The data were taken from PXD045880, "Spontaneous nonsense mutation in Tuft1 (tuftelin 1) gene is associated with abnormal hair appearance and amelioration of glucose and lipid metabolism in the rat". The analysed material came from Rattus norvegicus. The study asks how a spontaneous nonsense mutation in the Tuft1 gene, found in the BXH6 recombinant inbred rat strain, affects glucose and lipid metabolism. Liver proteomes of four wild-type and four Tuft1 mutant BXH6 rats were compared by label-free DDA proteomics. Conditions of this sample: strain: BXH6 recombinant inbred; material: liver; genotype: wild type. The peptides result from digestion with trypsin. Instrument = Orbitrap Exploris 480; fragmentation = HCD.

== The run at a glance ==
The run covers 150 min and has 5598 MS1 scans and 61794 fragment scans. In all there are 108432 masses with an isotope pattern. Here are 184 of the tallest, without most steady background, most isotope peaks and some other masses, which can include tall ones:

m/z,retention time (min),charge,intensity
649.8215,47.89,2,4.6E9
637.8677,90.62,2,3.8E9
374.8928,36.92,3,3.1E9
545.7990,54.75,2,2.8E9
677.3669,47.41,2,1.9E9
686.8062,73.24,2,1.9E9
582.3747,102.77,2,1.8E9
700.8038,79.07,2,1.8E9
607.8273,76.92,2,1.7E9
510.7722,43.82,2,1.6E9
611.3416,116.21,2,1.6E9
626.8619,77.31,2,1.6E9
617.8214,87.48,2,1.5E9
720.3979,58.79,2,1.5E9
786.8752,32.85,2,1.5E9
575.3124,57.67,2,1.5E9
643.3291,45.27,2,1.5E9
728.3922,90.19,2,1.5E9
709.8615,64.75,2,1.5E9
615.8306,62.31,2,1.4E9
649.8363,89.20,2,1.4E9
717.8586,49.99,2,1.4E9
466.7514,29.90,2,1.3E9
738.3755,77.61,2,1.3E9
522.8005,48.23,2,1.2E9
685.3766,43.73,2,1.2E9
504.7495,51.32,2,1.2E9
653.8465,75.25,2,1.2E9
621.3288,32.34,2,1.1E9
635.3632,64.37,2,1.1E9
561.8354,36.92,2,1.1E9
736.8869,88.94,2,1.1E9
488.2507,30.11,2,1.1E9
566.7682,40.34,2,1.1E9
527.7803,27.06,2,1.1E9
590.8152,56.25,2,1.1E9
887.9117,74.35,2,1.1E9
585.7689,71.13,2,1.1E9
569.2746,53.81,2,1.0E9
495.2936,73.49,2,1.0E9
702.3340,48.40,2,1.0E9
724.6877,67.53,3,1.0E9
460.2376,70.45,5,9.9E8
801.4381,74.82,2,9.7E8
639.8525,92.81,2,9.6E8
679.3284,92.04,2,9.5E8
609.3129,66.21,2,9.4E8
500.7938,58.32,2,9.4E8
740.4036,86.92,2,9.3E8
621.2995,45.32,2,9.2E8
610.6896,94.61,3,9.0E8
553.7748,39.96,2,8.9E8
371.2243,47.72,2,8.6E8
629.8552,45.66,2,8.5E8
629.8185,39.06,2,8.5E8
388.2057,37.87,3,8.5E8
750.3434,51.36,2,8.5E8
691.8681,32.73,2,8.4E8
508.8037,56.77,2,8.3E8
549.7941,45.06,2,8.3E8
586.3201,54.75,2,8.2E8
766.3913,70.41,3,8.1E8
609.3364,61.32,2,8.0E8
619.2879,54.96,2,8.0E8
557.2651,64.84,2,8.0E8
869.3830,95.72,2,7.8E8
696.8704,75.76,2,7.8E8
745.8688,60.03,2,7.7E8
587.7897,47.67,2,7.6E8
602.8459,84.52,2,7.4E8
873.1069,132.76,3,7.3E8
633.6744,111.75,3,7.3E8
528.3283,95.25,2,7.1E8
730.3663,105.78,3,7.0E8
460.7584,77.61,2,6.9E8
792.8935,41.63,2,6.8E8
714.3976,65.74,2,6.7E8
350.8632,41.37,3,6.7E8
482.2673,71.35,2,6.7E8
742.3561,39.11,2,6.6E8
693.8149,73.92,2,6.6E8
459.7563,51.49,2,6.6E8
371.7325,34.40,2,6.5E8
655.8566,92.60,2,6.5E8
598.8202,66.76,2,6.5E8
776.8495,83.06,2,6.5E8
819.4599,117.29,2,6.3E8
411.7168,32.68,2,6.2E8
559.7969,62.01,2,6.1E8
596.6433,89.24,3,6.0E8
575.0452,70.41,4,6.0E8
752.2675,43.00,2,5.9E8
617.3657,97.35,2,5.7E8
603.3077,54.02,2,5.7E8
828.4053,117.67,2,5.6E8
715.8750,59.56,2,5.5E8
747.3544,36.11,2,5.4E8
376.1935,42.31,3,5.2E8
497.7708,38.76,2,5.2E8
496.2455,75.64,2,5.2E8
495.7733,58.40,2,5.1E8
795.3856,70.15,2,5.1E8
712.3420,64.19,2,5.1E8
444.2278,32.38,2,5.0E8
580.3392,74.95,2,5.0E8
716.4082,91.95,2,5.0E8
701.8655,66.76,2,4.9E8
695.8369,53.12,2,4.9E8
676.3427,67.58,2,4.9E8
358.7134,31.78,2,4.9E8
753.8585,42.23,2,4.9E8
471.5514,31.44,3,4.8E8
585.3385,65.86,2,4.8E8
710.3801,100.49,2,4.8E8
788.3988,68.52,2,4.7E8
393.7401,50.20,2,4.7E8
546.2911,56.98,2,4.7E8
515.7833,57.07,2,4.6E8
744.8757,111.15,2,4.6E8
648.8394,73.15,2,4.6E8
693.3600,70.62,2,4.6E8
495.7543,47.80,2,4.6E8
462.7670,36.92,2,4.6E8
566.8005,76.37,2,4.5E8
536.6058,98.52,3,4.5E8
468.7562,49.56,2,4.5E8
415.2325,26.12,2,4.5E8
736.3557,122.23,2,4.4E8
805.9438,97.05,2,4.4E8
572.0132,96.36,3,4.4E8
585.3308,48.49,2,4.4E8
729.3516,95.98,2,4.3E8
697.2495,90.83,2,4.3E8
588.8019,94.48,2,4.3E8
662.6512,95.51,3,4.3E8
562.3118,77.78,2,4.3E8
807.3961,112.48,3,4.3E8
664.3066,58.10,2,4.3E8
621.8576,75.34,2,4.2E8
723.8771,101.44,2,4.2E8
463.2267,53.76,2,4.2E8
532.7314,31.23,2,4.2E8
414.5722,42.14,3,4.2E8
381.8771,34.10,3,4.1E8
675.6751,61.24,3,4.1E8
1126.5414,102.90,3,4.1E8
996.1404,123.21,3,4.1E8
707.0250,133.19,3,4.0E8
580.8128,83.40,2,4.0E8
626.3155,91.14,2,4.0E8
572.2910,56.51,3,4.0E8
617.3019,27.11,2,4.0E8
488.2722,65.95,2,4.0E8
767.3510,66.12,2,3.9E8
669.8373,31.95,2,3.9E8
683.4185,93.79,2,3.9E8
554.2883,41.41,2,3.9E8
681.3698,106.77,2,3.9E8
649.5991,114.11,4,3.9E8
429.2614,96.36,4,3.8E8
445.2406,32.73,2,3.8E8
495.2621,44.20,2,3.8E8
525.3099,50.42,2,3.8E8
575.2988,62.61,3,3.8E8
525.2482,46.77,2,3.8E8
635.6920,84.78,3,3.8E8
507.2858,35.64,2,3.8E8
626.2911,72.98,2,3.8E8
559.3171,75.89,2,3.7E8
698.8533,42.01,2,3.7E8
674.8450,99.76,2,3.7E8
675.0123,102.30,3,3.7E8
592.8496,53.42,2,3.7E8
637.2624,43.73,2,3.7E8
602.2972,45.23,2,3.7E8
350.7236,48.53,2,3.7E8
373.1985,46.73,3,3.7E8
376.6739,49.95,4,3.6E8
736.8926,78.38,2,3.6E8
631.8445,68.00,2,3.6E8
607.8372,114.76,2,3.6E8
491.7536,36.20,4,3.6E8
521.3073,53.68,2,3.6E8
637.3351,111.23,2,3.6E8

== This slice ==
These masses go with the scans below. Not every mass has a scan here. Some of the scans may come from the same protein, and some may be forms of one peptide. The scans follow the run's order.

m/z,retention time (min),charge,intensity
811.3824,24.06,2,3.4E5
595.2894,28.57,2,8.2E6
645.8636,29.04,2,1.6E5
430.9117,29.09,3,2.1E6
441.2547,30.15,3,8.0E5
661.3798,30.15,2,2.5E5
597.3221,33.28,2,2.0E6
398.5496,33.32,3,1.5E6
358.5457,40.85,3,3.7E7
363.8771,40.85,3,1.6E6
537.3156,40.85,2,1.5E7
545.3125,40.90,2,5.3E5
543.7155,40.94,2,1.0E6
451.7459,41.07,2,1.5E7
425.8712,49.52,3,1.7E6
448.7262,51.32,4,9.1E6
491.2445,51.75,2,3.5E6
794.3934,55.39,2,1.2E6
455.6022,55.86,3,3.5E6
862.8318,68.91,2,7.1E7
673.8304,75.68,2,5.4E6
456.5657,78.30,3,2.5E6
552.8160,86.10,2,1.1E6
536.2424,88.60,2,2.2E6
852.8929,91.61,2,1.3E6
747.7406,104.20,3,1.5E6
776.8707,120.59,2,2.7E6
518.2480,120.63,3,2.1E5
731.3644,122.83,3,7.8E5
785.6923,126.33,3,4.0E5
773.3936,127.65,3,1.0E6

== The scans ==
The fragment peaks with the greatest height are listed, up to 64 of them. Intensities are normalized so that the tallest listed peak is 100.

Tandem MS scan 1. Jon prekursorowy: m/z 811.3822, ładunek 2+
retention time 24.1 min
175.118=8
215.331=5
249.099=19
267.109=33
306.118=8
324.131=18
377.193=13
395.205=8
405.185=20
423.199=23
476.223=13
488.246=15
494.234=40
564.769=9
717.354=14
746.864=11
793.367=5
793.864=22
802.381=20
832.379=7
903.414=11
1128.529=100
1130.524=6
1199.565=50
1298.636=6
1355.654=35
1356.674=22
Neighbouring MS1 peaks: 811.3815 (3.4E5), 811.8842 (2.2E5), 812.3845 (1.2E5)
Proposed peptides:
- EHGVAPQADSAAPSER (0.99)
Assigned peaks:
- y1, 175.118
- b2-H2O, 249.099
- b2, 267.109
- b3-H2O, 306.118
- b3, 324.131
- a4, 395.205
- b4-H2O, 405.185
- b4, 423.199
- b5-H2O, 476.223
- y4, 488.246
- b5, 494.234
- y11++, 564.769
- y7, 717.354
- y15++, 746.864
- parent-H2O++, 802.381
- y8, 832.379
- y9, 903.414
- y11, 1128.529
- y12, 1199.565
- y13, 1298.636
- y14, 1355.654

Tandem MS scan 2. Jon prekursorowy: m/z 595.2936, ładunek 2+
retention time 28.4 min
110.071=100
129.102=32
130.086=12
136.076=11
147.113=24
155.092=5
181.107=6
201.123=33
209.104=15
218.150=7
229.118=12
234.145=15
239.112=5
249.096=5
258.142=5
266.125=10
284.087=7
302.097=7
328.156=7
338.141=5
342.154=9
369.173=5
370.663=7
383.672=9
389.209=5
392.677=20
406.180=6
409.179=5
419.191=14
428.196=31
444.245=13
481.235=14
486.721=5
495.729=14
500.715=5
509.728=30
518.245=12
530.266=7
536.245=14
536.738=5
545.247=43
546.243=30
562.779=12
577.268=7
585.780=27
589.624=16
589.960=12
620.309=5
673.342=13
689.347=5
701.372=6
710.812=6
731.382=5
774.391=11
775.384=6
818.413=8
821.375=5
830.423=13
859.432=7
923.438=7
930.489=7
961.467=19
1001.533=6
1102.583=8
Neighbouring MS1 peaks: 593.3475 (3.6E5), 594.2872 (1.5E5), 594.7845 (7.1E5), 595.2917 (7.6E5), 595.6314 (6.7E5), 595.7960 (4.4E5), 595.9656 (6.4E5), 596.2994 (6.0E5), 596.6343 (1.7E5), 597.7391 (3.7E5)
Proposed peptides:
- DIMEEKPEAK (0.99)
Assigned peaks:
- y1-H2O, 129.102
- y1-NH3, 130.086
- y1, 147.113
- a2, 201.123
- y2, 218.150
- b2, 229.118
- y4, 444.245
- y8++, 481.235
- b8++, 486.721
- y7, 830.423
- y8, 961.467

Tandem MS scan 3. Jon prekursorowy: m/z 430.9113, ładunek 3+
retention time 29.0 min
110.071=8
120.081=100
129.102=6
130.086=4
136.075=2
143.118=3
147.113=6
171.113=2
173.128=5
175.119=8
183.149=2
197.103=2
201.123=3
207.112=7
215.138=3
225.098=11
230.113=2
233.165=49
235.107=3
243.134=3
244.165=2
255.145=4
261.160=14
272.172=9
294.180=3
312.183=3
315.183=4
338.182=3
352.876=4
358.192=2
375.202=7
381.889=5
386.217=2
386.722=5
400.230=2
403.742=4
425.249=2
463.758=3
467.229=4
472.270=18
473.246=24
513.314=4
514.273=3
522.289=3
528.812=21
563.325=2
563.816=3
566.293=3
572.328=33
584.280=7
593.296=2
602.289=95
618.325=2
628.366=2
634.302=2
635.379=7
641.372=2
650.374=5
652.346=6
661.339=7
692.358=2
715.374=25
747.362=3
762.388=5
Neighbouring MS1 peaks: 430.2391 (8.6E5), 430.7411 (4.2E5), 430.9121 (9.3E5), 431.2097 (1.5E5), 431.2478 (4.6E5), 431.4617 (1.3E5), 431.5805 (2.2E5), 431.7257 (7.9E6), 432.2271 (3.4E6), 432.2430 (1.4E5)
Proposed peptides:
- FSLHRPQLHR (0.99)
Assigned peaks:
- immonium H, 110.071
- immonium F, 120.081
- y1, 175.119
- a2, 207.112
- b2, 235.107
- b4++, 243.134
- y2, 312.183
- y7+++, 315.183
- int SLH, 338.182
- y8+++, 352.876
- y9+++, 381.889
- y6++, 403.742
- y7-NH3++, 463.758
- y7++, 472.270
- y8++, 528.812
- y9-H2O++, 563.325
- y9-NH3++, 563.816
- y9++, 572.328
- y5, 650.374

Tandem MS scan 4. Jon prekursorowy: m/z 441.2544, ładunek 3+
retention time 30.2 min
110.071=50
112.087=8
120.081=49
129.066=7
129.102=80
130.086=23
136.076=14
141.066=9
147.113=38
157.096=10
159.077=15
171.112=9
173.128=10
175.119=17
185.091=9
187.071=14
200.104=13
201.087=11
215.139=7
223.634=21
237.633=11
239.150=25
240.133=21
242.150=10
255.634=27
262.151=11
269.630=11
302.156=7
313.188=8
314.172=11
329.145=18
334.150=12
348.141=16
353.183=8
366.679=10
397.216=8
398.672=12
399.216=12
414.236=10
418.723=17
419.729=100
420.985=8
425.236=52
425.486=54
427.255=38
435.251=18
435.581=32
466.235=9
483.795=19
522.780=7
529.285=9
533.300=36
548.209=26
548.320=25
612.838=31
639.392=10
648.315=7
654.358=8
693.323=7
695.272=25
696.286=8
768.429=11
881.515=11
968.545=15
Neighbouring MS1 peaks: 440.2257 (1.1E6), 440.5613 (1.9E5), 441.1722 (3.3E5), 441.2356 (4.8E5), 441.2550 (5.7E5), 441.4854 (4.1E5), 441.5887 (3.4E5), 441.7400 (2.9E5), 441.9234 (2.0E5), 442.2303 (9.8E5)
Proposed peptides:
- QKPSLEEHIIK (0.99)
Assigned peaks:
- immonium H, 110.071
- b2-H2O++, 120.081
- y1-H2O, 129.102
- y1-NH3, 130.086
- y1, 147.113
- b2-H2O, 239.150
- b2-NH3, 240.133
- int KPS, 313.188
- parent-H2O+++, 435.251
- parent-NH3+++, 435.581
- b8-H2O++, 466.235
- b9-H2O++, 522.780
- y9++, 533.300
- y5, 639.392
- int PSLEEH, 693.323
- y6, 768.429
- y7, 881.515
- y8, 968.545

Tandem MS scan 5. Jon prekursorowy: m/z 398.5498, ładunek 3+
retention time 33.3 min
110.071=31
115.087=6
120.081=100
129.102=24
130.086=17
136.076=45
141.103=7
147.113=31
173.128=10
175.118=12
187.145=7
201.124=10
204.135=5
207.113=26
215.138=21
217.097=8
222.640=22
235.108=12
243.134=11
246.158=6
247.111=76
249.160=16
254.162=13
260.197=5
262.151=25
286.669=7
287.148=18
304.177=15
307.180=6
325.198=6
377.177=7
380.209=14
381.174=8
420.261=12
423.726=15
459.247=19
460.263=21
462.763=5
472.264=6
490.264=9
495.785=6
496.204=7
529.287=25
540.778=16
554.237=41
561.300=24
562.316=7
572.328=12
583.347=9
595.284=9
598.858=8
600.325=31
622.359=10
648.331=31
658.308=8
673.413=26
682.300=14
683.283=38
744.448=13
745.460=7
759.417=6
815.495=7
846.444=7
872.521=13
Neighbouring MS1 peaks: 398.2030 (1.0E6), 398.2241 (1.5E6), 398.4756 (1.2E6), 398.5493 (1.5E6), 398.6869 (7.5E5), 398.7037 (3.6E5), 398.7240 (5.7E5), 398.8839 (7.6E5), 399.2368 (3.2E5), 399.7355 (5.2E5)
Proposed peptides:
- LYASHSQFIK (0.99)
Assigned peaks:
- immonium H, 110.071
- immonium F, 120.081
- y1-H2O, 129.102
- y1-NH3, 130.086
- immonium Y, 136.076
- y1, 147.113
- y3++, 204.135
- a2, 249.160
- y2, 260.197
- y6++, 380.209
- y7++, 423.726
- y8++, 459.247
- y9++, 540.778
- y5, 622.359
- y6, 759.417
- y7, 846.444

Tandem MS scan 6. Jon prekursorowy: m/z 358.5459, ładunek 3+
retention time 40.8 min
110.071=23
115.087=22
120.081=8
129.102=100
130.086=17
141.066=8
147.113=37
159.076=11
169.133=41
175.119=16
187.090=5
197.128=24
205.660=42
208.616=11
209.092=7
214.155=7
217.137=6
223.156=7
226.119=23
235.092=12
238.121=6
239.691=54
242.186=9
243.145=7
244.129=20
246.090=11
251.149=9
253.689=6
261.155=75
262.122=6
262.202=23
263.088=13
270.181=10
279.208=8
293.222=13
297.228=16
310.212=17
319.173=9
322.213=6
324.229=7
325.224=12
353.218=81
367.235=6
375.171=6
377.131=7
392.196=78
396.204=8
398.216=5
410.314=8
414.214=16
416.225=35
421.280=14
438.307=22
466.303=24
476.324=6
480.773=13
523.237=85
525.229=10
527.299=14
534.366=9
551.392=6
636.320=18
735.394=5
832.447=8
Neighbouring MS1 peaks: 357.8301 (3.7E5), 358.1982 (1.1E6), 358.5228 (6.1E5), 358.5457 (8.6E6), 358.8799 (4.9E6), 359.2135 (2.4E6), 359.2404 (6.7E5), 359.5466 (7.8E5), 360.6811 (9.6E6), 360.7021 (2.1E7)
Proposed peptides:
- IKPVLMMNK (0.99)
Assigned peaks:
- y1-H2O, 129.102
- y1-NH3, 130.086
- y1, 147.113
- b2, 242.186
- y2-H2O, 243.145
- y2-NH3, 244.129
- y2, 261.155
- y4++, 262.122
- int PVL, 310.212
- b3-NH3, 322.213
- int KPV, 325.224
- y3-NH3, 375.171
- int MMN, 377.131
- y3, 392.196
- a4, 410.314
- b4-NH3, 421.280
- b4, 438.307
- y8++, 480.773
- y4, 523.237
- b5-NH3, 534.366
- b5, 551.392
- y5, 636.320
- y6, 735.394
- y7, 832.447

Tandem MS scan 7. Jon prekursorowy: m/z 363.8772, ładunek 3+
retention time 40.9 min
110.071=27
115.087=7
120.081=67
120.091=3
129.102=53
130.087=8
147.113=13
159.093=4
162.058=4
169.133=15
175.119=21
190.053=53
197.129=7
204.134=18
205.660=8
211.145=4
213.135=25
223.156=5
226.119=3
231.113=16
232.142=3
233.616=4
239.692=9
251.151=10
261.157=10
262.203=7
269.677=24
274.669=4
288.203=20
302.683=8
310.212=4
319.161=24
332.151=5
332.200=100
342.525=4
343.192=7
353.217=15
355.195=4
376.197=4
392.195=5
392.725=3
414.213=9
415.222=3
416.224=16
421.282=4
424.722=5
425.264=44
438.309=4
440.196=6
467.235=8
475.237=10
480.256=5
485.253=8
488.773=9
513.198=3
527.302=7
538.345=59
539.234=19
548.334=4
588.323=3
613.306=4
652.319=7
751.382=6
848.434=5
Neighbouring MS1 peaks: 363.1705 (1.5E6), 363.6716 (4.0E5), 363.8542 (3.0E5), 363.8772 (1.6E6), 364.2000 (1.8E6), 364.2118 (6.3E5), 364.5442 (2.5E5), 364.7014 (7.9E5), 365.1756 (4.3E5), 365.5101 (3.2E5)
Compared with scan 6, this peptide measures about 15.99 Da heavier. The peaks in common include scan 6's b4, y1, y2 and y3. Shifted by that mass, divided by the ion's charge: scan 6's y4 to 539.234, y5 to 652.319, y6 to 751.382, y7 to 848.434, y8++ to 488.773.
Proposed peptides:
- IKPVLM[+15.9949]MNK (0.90)
Assigned peaks:
- y1-H2O, 129.102
- y1-NH3, 130.087
- y1, 147.113
- b4-NH3++, 211.145
- y2, 261.157
- y6++, 376.197
- y3, 392.195
- y7-CH4SO++, 392.725
- b4-NH3, 421.282
- y7++, 424.722
- b4, 438.309
- y4-CH4SO, 475.237
- y8-NH3++, 480.256
- y8++, 488.773
- y4, 539.234
- y5-CH4SO, 588.323
- y5, 652.319
- y6, 751.382
- y7, 848.434

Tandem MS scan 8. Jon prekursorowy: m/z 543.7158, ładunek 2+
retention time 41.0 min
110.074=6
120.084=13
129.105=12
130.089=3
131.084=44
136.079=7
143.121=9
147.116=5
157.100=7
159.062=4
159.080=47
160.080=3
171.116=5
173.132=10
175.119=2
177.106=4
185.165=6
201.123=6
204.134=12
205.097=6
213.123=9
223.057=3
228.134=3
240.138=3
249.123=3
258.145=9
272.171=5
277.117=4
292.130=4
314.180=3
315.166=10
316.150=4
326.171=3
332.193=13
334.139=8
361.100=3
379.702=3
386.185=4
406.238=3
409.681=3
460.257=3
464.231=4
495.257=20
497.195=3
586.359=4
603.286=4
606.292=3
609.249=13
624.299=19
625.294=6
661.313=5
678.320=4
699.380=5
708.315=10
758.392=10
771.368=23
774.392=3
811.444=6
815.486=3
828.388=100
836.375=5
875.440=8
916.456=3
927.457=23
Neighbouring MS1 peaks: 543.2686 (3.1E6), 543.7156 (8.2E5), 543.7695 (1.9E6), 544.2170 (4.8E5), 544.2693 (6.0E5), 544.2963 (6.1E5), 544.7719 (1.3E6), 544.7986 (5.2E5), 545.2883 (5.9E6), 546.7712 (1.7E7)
Proposed peptides:
- C[+45.9877]TQVC[+45.9877]STPR (0.90)
Assigned peaks:
- y1, 175.119
- a2, 223.057
- y2, 272.171
- b3-H2O, 361.100
- y7-H2O++, 409.681
- y4, 460.257
- y5, 609.249
- y6, 708.315
- y7, 836.375
Probably mixed in: SAVGFEYQGK [z=2] - y2 204.134, b3 258.145, b4 315.166, y3 332.193, y4 495.257, y5 624.299, y6 771.368, y7 828.388, y8 927.457

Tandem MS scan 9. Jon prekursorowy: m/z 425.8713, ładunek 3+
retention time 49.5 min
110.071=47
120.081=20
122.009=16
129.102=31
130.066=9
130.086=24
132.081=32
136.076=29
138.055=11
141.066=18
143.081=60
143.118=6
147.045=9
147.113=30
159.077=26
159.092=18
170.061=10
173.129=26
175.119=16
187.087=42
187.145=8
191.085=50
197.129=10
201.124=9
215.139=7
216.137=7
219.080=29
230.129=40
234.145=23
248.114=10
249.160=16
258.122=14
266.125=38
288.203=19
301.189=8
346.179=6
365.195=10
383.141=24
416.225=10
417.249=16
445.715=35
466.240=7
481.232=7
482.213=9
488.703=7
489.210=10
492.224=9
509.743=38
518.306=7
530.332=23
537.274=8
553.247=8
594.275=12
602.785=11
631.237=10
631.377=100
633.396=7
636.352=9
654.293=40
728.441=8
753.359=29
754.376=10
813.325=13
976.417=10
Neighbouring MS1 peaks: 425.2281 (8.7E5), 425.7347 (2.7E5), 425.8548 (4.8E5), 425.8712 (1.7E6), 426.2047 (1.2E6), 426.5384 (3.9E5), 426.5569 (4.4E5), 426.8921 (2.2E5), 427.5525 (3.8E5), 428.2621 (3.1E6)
Proposed peptides:
- AWGAHVTAVC[+45.9877]SK (0.99)
Assigned peaks:
- immonium H, 110.071
- y1-H2O, 129.102
- y1-NH3, 130.086
- y1, 147.113
- immonium W, 159.092
- y2-H2O, 216.137
- a2, 230.129
- y2, 234.145
- b2, 258.122
- int GAH, 266.125
- int GAHV, 365.195
- y3, 383.141
- y8++, 445.715
- y9++, 481.232
- y4, 482.213
- y10++, 509.743
- y5, 553.247
- y11-NH3++, 594.275
- y11++, 602.785
- y6, 654.293
- y7, 753.359

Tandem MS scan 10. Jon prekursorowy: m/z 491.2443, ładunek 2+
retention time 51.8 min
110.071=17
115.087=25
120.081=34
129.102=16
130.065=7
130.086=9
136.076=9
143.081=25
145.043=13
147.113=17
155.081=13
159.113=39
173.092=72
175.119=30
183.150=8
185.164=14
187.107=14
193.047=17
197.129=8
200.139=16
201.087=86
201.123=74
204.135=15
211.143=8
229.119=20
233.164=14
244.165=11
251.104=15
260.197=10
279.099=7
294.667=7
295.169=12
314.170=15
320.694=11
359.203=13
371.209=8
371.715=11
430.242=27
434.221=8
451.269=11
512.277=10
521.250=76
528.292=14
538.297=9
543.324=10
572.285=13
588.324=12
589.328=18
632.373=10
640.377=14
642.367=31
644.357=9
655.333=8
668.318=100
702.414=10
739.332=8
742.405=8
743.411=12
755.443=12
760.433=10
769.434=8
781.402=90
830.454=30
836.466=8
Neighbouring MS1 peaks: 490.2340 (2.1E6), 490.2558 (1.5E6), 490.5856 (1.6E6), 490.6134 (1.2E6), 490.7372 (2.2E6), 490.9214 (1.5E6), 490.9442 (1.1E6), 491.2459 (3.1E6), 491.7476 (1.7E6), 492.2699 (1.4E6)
Proposed peptides:
- AELFSQMR (0.99)
Assigned peaks:
- immonium F, 120.081
- a2, 173.092
- y1, 175.119
- b2, 201.087
- b3, 314.170
- y3, 434.221
- y4, 521.250
- y5, 668.318
- y6, 781.402

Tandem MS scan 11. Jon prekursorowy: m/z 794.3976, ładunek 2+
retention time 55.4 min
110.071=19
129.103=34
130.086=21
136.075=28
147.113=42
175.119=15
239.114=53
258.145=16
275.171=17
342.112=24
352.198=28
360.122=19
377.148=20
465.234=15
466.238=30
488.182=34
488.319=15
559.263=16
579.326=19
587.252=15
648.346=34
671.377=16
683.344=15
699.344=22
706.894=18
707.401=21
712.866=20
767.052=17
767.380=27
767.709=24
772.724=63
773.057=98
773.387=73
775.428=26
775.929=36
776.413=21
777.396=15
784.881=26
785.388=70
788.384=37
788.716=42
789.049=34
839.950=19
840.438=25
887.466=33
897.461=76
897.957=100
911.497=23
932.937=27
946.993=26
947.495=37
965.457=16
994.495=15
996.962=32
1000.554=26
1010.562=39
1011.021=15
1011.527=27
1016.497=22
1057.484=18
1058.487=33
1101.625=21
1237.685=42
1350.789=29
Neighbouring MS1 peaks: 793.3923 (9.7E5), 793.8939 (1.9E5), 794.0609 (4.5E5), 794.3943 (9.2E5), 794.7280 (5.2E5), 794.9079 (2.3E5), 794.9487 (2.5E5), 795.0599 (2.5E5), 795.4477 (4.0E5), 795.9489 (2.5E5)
Proposed peptides:
- YEGHTIFHDISLR (0.90)
Assigned peaks:
- immonium H, 110.071
- immonium Y, 136.075
- y1, 175.119
- y4, 488.319
- y11++, 648.346
- y12++, 712.866
- parent-H2O++, 785.388
- y7, 887.466
- y8, 1000.554

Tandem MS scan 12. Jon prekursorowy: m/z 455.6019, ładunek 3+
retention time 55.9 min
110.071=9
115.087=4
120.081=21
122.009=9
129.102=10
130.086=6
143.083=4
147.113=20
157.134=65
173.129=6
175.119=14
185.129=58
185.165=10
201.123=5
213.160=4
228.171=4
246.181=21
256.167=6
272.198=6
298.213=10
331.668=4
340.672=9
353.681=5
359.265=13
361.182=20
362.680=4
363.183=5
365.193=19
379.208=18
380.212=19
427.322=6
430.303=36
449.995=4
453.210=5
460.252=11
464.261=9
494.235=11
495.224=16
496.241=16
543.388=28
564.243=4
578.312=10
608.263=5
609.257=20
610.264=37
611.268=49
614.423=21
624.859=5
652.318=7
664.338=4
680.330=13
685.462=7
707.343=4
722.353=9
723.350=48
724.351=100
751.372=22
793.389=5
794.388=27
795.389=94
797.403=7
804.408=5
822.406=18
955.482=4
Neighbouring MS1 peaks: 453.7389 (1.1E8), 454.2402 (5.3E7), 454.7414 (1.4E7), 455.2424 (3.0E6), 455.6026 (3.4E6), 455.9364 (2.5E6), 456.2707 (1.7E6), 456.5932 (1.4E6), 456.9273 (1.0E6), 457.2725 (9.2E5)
Proposed peptides:
- VQHVTDAALAIVK (0.99)
Assigned peaks:
- immonium H, 110.071
- y1-H2O, 129.102
- y1-NH3, 130.086
- y1, 147.113
- y2-H2O, 228.171
- y2, 246.181
- int AAL, 256.167
- y5++, 272.198
- int LAI, 298.213
- b6-H2O++, 331.668
- b6++, 340.672
- y3, 359.265
- b3, 365.193
- y4, 430.303
- int HVTD, 453.210
- b4, 464.261
- y5, 543.388
- y6, 614.423
- b6, 680.330
- y7, 685.462
- b7, 751.372
- b8-H2O, 804.408
- b8, 822.406

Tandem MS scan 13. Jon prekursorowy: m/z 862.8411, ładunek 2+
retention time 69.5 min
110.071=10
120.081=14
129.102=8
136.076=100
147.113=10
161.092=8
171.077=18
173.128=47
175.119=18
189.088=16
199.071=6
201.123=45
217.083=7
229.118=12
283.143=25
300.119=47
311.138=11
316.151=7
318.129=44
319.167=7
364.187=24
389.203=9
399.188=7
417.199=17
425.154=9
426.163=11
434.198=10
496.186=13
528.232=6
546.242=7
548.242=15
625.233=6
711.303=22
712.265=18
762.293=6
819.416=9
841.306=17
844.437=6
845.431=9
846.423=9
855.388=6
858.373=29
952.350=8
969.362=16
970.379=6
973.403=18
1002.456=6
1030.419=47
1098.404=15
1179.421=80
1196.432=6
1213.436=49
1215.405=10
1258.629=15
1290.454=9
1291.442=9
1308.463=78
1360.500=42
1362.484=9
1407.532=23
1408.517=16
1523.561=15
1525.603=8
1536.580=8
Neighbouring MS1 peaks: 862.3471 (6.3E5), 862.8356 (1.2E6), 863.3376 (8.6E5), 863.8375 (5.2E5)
Proposed peptides:
- TSEVEC[+45.9877]GDFYNSGDR (0.90)
Assigned peaks:
- immonium F, 120.081
- immonium Y, 136.076
- a2, 161.092
- b2-H2O, 171.077
- y1, 175.119
- b2, 189.088
- int SE-H2O, 199.071
- int EV-CO, 201.123
- int SE, 217.083
- int EV, 229.118
- int FY-CO, 283.143
- b3-H2O, 300.119
- int FY, 311.138
- int SEV, 316.151
- b3, 318.129
- a4, 389.203
- b4-H2O, 399.188
- b4, 417.199
- int DFY, 426.163
- y4, 434.198
- b5-H2O, 528.232
- b5, 546.242
- y5, 548.242
- y6, 711.303
- y7, 858.373
- y8, 973.403
- y9, 1030.419
- y10, 1179.421
- y11-H2O, 1290.454
- b11, 1291.442
- y11, 1308.463
- b12-H2O, 1360.500
- y12, 1407.532
- y13, 1536.580

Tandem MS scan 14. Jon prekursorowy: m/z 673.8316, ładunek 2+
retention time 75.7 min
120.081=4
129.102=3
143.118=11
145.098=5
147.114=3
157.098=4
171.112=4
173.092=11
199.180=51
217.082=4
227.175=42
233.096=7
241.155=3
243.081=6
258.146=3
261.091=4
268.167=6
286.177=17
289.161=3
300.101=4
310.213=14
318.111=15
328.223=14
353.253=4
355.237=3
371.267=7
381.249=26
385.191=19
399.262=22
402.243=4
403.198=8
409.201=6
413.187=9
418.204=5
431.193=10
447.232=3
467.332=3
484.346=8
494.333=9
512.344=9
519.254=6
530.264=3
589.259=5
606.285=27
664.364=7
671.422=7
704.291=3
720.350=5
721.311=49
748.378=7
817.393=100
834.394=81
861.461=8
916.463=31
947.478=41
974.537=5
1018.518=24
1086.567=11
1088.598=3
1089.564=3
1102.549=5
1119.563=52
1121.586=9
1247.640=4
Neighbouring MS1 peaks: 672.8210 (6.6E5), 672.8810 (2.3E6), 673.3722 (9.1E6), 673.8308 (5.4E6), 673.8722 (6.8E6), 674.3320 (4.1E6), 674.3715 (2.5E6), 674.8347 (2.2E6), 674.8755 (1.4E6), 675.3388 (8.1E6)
Proposed peptides:
- EMGIVPSWGGASR (0.99)
Assigned peaks:
- a2, 233.096
- b2-H2O, 243.081
- b2, 261.091
- b3-H2O, 300.101
- int IVP, 310.213
- b3, 318.111
- a4, 403.198
- y8++, 409.201
- b4-H2O, 413.187
- b4, 431.193
- y5, 447.232
- b5, 530.264
- y8, 817.393
- y9, 916.463
- y11, 1086.567
Probably mixed in: LLTAILDSTERN [z=2] - b2 227.175, y2 289.161, b3 328.223, b4 399.262, y3 418.204, b5 512.344, y4 519.254, y5 606.285, y6 721.311, y7 834.394, y8 947.478, y9 1018.518, y10 1119.563

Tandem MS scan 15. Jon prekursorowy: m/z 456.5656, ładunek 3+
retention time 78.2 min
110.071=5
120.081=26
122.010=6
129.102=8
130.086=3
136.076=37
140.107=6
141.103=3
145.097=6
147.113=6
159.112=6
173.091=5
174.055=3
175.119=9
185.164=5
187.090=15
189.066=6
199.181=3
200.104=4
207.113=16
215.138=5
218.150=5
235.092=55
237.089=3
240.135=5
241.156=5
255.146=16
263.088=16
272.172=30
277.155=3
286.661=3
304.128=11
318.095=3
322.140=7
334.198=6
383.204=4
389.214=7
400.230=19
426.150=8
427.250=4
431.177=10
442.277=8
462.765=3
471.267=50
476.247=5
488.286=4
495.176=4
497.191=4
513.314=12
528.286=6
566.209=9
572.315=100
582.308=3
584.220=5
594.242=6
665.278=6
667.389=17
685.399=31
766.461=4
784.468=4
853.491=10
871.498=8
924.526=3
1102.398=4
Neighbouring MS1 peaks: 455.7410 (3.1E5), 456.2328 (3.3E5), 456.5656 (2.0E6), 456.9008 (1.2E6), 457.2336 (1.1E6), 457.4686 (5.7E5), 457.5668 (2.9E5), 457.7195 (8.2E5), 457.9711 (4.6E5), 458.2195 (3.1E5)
Proposed peptides:
- C[+45.9877]LYASVLTAQPR (0.99)
Assigned peaks:
- a1, 122.010
- immonium Y, 136.076
- int TA-CO, 145.097
- int TA, 173.091
- y1, 175.119
- int AQ, 200.104
- int LT, 215.138
- a2, 235.092
- y2-NH3, 255.146
- b2, 263.088
- y2, 272.172
- int LY, 277.155
- y5++, 286.661
- int YAS-H2O, 304.128
- int YAS, 322.140
- y6-H2O++, 334.198
- y3-NH3, 383.204
- y3, 400.230
- b3, 426.150
- y8-H2O++, 427.250
- y9-H2O++, 462.765
- y4, 471.267
- b4, 497.191
- b5-H2O, 566.209
- y5, 572.315
- b5, 584.220
- b6-H2O, 665.278
- y6-H2O, 667.389
- y6, 685.399
- y7-H2O, 766.461
- y7, 784.468
- y8-H2O, 853.491
- y8, 871.498
- y9-H2O, 924.526

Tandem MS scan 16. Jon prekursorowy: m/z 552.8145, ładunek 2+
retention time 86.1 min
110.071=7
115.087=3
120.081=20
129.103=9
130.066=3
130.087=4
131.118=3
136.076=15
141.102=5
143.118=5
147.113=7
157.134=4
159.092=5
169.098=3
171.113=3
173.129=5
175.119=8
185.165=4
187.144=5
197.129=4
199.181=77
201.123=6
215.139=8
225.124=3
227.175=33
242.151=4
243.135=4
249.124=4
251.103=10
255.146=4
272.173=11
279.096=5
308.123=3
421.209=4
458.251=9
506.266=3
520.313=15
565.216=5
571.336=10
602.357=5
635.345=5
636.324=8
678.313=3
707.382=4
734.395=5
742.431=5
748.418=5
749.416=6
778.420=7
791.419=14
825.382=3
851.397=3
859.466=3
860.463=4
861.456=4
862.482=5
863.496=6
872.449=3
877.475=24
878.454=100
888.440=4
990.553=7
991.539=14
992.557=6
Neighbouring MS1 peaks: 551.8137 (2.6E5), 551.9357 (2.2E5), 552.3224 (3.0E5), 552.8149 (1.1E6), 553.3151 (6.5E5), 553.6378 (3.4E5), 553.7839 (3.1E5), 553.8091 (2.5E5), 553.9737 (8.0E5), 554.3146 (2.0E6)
Proposed peptides:
- LLSGYLWPR (0.99)
Assigned peaks:
- immonium Y, 136.076
- immonium W, 159.092
- int LS-CO, 173.129
- y1, 175.119
- a2, 199.181
- int LS, 201.123
- b2, 227.175
- y2-NH3, 255.146
- y2, 272.173
- int SGY, 308.123
- int LSGY, 421.209
- y3, 458.251
- y4, 571.336
- y5, 734.395
- y6, 791.419
- y7, 878.454
- y8, 991.539

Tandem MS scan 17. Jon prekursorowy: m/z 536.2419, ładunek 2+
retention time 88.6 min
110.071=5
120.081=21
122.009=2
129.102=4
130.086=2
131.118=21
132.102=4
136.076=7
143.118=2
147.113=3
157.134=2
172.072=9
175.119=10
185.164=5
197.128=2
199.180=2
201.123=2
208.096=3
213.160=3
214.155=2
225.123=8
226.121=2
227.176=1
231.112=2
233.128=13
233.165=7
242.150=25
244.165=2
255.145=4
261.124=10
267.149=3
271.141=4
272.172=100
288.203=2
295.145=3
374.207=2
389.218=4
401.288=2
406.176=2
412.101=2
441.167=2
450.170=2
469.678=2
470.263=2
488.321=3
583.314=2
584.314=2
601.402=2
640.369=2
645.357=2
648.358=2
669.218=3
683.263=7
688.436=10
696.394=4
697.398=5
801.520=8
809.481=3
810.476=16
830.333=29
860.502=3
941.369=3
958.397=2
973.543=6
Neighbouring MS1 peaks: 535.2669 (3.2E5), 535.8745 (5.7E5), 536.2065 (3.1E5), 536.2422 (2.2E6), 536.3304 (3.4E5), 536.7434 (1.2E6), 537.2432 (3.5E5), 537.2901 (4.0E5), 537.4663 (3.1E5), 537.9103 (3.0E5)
Proposed peptides:
- LQFFC[+45.9877]DPR (0.95)
Assigned peaks:
- immonium F, 120.081
- y1, 175.119
- a2, 214.155
- b2-NH3, 225.123
- b2, 242.150
- y2-NH3, 255.145
- int FF-CO, 267.149
- y2, 272.172
- int FF, 295.145
- b3, 389.218
- int FC[+45.9877]D, 412.101
- y5, 683.263
- y6, 830.333
- y7-NH3, 941.369
- y7, 958.397
Probably mixed in: GNVLSLSLLR [z=2] - b2 172.072, b3 271.141, y2 288.203, y3 401.288, y4 488.321, y5 601.402, y6 688.436, y7 801.520

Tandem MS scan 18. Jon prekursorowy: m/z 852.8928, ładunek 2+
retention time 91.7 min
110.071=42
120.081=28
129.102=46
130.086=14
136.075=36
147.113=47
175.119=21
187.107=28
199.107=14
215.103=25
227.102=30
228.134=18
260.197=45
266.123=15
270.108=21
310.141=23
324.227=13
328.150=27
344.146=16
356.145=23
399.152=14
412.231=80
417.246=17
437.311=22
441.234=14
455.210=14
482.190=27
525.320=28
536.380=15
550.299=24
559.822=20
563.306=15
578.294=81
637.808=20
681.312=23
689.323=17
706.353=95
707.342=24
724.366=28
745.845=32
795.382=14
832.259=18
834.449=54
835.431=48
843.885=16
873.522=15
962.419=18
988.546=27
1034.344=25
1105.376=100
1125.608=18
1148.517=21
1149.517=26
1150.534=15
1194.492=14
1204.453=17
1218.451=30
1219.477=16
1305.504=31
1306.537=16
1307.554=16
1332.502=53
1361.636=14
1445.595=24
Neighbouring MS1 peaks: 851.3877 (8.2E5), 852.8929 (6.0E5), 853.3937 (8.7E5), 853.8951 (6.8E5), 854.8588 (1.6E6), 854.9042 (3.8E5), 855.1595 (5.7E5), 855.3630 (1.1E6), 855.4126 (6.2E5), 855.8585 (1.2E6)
Proposed peptides:
- DVESC[+45.9877]HDMAALNILK (0.99)
Assigned peaks:
- immonium H, 110.071
- y1-H2O, 129.102
- y1-NH3, 130.086
- y1, 147.113
- a2, 187.107
- b2, 215.103
- y2, 260.197
- b3, 344.146
- y10++, 563.306
- y11++, 637.808
- y12++, 681.312
- y13++, 745.845
- y14++, 795.382
- b7, 832.259
- parent-H2O++, 843.885
- y8, 873.522
- y9, 988.546
- b9, 1034.344
- b10, 1105.376
- y10, 1125.608
- b11, 1218.451
- b12, 1332.502
- y12, 1361.636
- b13, 1445.595

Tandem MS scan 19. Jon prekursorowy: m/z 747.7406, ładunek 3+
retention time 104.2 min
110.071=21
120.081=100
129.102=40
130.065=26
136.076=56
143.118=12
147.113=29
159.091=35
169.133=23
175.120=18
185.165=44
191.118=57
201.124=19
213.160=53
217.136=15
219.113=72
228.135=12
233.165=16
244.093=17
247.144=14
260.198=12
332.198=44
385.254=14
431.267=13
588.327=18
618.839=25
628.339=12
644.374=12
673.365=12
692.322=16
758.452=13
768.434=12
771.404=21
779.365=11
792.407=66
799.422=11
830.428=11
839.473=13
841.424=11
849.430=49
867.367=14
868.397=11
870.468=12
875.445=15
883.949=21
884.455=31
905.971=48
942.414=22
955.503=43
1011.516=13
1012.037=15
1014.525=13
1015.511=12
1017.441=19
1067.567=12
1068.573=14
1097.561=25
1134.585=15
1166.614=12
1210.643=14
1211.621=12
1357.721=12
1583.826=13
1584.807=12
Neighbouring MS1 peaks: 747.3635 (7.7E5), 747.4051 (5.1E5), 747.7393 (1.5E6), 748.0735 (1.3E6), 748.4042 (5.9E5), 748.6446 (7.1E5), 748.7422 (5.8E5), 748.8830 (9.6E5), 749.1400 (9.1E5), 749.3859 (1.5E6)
Proposed peptides:
- AFIVLNPEFLSHDQEQLIK (0.99)
Assigned peaks:
- immonium H, 110.071
- immonium F, 120.081
- y1-H2O, 129.102
- y1, 147.113
- int IV-CO, 185.165
- a2, 191.118
- int LS, 201.124
- int IV, 213.160
- b2, 219.113
- int LN, 228.135
- int DQ, 244.093
- y2, 260.198
- b3, 332.198
- b4, 431.267
- y13++, 792.407
- y14++, 849.430
- y15++, 905.971
- y16++, 955.503
- y17++, 1012.037
- b9-NH3, 1014.525
- y9, 1097.561
- y10, 1210.643
- y11, 1357.721
- y13, 1583.826

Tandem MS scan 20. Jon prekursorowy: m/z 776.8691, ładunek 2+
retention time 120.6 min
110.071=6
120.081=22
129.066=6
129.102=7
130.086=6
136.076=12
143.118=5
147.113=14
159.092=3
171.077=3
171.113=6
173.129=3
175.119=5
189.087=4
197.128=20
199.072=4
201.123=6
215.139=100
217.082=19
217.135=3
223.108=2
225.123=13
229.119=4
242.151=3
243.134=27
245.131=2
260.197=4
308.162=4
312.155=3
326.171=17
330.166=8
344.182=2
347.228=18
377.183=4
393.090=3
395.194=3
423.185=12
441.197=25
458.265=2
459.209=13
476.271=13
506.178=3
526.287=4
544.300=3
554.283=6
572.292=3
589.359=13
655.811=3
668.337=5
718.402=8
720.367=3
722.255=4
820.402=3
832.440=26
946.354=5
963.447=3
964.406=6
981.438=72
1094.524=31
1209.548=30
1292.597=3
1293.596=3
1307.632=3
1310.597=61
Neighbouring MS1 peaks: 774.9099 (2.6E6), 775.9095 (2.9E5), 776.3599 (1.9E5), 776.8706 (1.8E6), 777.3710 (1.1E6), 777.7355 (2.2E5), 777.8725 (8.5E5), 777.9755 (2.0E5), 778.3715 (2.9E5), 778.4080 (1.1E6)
Proposed peptides:
- EITDLC[+45.9877]NELESLK (0.99)
Assigned peaks:
- y1-H2O, 129.102
- y1-NH3, 130.086
- y1, 147.113
- int SL-CO, 173.129
- int TD-CO, 189.087
- int TD-H2O, 199.072
- int SL, 201.123
- a2, 215.139
- int TD, 217.082
- b2-H2O, 225.123
- int DL, 229.119
- b2, 243.134
- y2, 260.197
- int ITD-H2O, 312.155
- b3-H2O, 326.171
- int ITD, 330.166
- b3, 344.182
- y3, 347.228
- int C[+45.9877]NE, 393.090
- b4-H2O, 441.197
- y4-H2O, 458.265
- b4, 459.209
- y4, 476.271
- a5, 544.300
- b5-H2O, 554.283
- b5, 572.292
- y5, 589.359
- y6, 718.402
- y7, 832.440
- y8-NH3, 964.406
- y8, 981.438
- y9, 1094.524
- y10, 1209.548
- y11-H2O, 1292.597
- y11-H2O M+1, 1293.596
- y11, 1310.597

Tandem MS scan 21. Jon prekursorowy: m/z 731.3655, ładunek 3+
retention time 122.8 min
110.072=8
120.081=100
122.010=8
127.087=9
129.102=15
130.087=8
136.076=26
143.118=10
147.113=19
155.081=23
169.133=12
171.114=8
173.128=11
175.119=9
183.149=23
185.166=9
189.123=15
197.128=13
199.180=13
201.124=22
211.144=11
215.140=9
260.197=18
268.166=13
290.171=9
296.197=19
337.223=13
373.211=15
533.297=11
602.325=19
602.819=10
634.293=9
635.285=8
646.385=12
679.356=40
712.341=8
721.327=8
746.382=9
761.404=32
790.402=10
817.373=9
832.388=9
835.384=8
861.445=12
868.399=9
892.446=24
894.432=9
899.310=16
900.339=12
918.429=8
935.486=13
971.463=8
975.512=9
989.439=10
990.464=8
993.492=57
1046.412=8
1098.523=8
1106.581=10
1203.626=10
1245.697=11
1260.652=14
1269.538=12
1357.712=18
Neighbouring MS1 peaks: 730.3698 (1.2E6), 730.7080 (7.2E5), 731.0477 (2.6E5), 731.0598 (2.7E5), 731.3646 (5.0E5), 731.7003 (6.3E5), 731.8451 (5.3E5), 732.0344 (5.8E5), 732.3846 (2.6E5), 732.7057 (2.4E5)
Proposed peptides:
- LSLVC[+45.9877]DSAPGPITMDLTGDLK (0.99)
Assigned peaks:
- y1-H2O, 129.102
- y1-NH3, 130.087
- y1, 147.113
- a2, 173.128
- b2, 201.124
- y2, 260.197
- int GPI, 268.166
- b3-H2O, 296.197
- y5, 533.297
- y11++, 602.325
- y6, 646.385
- y13++, 679.356
- y7, 761.404
- y8, 892.446
- b10, 989.439
- y9, 993.492
- y10, 1106.581
- y11, 1203.626
- y12, 1260.652
- y13, 1357.712

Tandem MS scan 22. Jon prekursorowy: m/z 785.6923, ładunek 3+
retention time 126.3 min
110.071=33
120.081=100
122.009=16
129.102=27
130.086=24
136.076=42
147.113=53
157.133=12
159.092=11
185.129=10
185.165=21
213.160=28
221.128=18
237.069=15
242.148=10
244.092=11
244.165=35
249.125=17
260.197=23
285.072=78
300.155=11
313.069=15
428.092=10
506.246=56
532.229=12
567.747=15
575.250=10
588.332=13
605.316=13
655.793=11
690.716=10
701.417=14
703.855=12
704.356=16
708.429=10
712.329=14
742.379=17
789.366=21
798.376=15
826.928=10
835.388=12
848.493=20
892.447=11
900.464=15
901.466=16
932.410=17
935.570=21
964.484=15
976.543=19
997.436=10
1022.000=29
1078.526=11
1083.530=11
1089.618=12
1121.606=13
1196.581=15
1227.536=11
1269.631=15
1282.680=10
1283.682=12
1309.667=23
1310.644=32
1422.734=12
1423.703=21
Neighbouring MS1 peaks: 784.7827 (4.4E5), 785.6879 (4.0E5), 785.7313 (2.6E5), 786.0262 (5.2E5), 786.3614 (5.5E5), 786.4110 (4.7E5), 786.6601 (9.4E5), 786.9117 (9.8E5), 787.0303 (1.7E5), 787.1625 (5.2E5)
Proposed peptides:
- C[+45.9877]YDQFFVHWDLLHVPC[+45.9877]LK (0.99)
Assigned peaks:
- immonium H, 110.071
- immonium F, 120.081
- a1, 122.009
- y1-H2O, 129.102
- y1-NH3, 130.086
- immonium Y, 136.076
- y1, 147.113
- immonium W, 159.092
- int DQ, 244.092
- y2, 260.197
- a2, 285.072
- b2, 313.069
- b3, 428.092
- y4, 506.246
- y5, 605.316
- y11++, 703.855
- y11++ M+1, 704.356
- y6, 742.379
- y13++, 826.928
- y14++, 900.464
- y15++, 964.484
- y16++, 1022.000
- y10, 1269.631
Probably mixed in: VAM[+15.9949]QDATAQMAMLQFISSGLPK [z=3] - y2 244.165, y6 588.332, y7 701.417, y8 848.493, b9 932.410, y9 976.543

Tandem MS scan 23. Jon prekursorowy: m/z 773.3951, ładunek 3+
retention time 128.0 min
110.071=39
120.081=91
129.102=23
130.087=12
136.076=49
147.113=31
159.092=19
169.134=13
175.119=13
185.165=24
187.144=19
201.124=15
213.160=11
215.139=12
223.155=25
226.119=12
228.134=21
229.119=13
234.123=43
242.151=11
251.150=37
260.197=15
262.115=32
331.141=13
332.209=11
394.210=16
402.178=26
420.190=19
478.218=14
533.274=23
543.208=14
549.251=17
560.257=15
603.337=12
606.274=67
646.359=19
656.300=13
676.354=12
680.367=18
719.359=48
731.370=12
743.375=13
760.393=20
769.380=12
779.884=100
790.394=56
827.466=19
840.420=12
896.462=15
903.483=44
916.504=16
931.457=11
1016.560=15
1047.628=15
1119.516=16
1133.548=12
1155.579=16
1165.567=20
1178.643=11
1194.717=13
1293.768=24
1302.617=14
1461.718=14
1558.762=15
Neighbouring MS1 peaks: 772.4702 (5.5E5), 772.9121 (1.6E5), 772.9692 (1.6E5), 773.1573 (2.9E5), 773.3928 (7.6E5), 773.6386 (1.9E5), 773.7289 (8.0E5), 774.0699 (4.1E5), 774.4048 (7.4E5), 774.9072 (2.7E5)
Proposed peptides:
- NFSAIINPPQAC[+45.9877]ILAIGASEDK (0.99)
Assigned peaks:
- immonium F, 120.081
- y1-H2O, 129.102
- y1-NH3, 130.087
- y1, 147.113
- int PQ, 226.119
- int IN, 228.134
- a2, 234.123
- int AIG, 242.151
- b2, 262.115
- b3-H2O, 331.141
- int PPQA, 394.210
- b4-H2O, 402.178
- b4, 420.190
- y4, 478.218
- b5, 533.274
- int PPQAC[+45.9877], 543.208
- y5, 549.251
- y6, 606.274
- b6, 646.359
- y7, 719.359
- y14++, 731.370
- b7-NH3, 743.375
- b7, 760.393
- y15++, 779.884
- y8, 790.394
- b8-NH3, 840.420
- y9, 903.483
- y10, 1016.560
- y11, 1165.567
- b12, 1302.617
- y14, 1461.718
- y15, 1558.762

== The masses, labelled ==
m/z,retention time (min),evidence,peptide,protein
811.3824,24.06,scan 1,EHGVAPQADSAAPSER,Dnajc2
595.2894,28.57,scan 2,DIMEEKPEAK,Cox19
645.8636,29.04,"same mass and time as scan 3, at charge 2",FSLHRPQLHR,Acsm1
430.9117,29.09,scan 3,FSLHRPQLHR,Acsm1
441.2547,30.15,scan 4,QKPSLEEHIIK,Ktn1
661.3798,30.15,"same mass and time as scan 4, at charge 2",QKPSLEEHIIK,Ktn1
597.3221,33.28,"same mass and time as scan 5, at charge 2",LYASHSQFIK,Nudt9
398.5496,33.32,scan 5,LYASHSQFIK,Nudt9
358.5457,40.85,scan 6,IKPVLMMNK,Eef2
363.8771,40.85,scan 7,IKPVLM[+15.9949]MNK,Eef2
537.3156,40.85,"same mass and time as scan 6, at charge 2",IKPVLMMNK,Eef2
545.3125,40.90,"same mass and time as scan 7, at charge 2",IKPVLM[+15.9949]MNK,Eef2
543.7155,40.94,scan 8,C[+45.9877]TQVC[+45.9877]STPR,Ktn1
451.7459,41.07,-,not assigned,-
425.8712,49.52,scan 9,AWGAHVTAVC[+45.9877]SK,Rtn4ip1
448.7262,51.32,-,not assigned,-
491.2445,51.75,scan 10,AELFSQMR,Acy3
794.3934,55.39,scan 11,YEGHTIFHDISLR,Mrps5
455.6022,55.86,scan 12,VQHVTDAALAIVK,Agk
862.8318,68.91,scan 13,TSEVEC[+45.9877]GDFYNSGDR,Acsm1
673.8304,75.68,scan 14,EMGIVPSWGGASR,Echdc1
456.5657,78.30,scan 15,C[+45.9877]LYASVLTAQPR,Eef2
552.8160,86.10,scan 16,LLSGYLWPR,Abcb6
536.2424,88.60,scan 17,LQFFC[+45.9877]DPR,Agk
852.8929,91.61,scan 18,DVESC[+45.9877]HDMAALNILK,Stau1
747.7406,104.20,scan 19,AFIVLNPEFLSHDQEQLIK,Acsm1
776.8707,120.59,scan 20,EITDLC[+45.9877]NELESLK,Ktn1
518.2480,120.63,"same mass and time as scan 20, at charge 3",EITDLC[+45.9877]NELESLK,Ktn1
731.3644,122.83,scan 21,LSLVC[+45.9877]DSAPGPITMDLTGDLK,Arhgdib
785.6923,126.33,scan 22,C[+45.9877]YDQFFVHWDLLHVPC[+45.9877]LK,Mpdu1
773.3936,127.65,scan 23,NFSAIINPPQAC[+45.9877]ILAIGASEDK,Dlat

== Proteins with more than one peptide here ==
- Scans 3, 13 and 19: 3 peptides of medium-chain acyl-CoA ligase (Acsm1, B5DFA3). These scans cover residues 20-29, 439-453 and 513-531 of its 577 residues.
- Scans 4, 8 and 20: 3 peptides of Kinectin 1 (Ktn1, A0A8I6A4W2). These scans cover residues 121-131, 894-902 and 981-993 of its 1325 residues.
- Scans 6, 7 and 15: 2 peptides of Elongation factor 2 (Eef2, P05197). These scans cover residues 151-159 and 728-739 of its 858 residues.
- Scans 12 and 17: 2 peptides of Acylglycerol kinase, mitochondrial (Agk, D3Z9L0). These scans cover residues 241-253 and 472-479 of its 490 residues.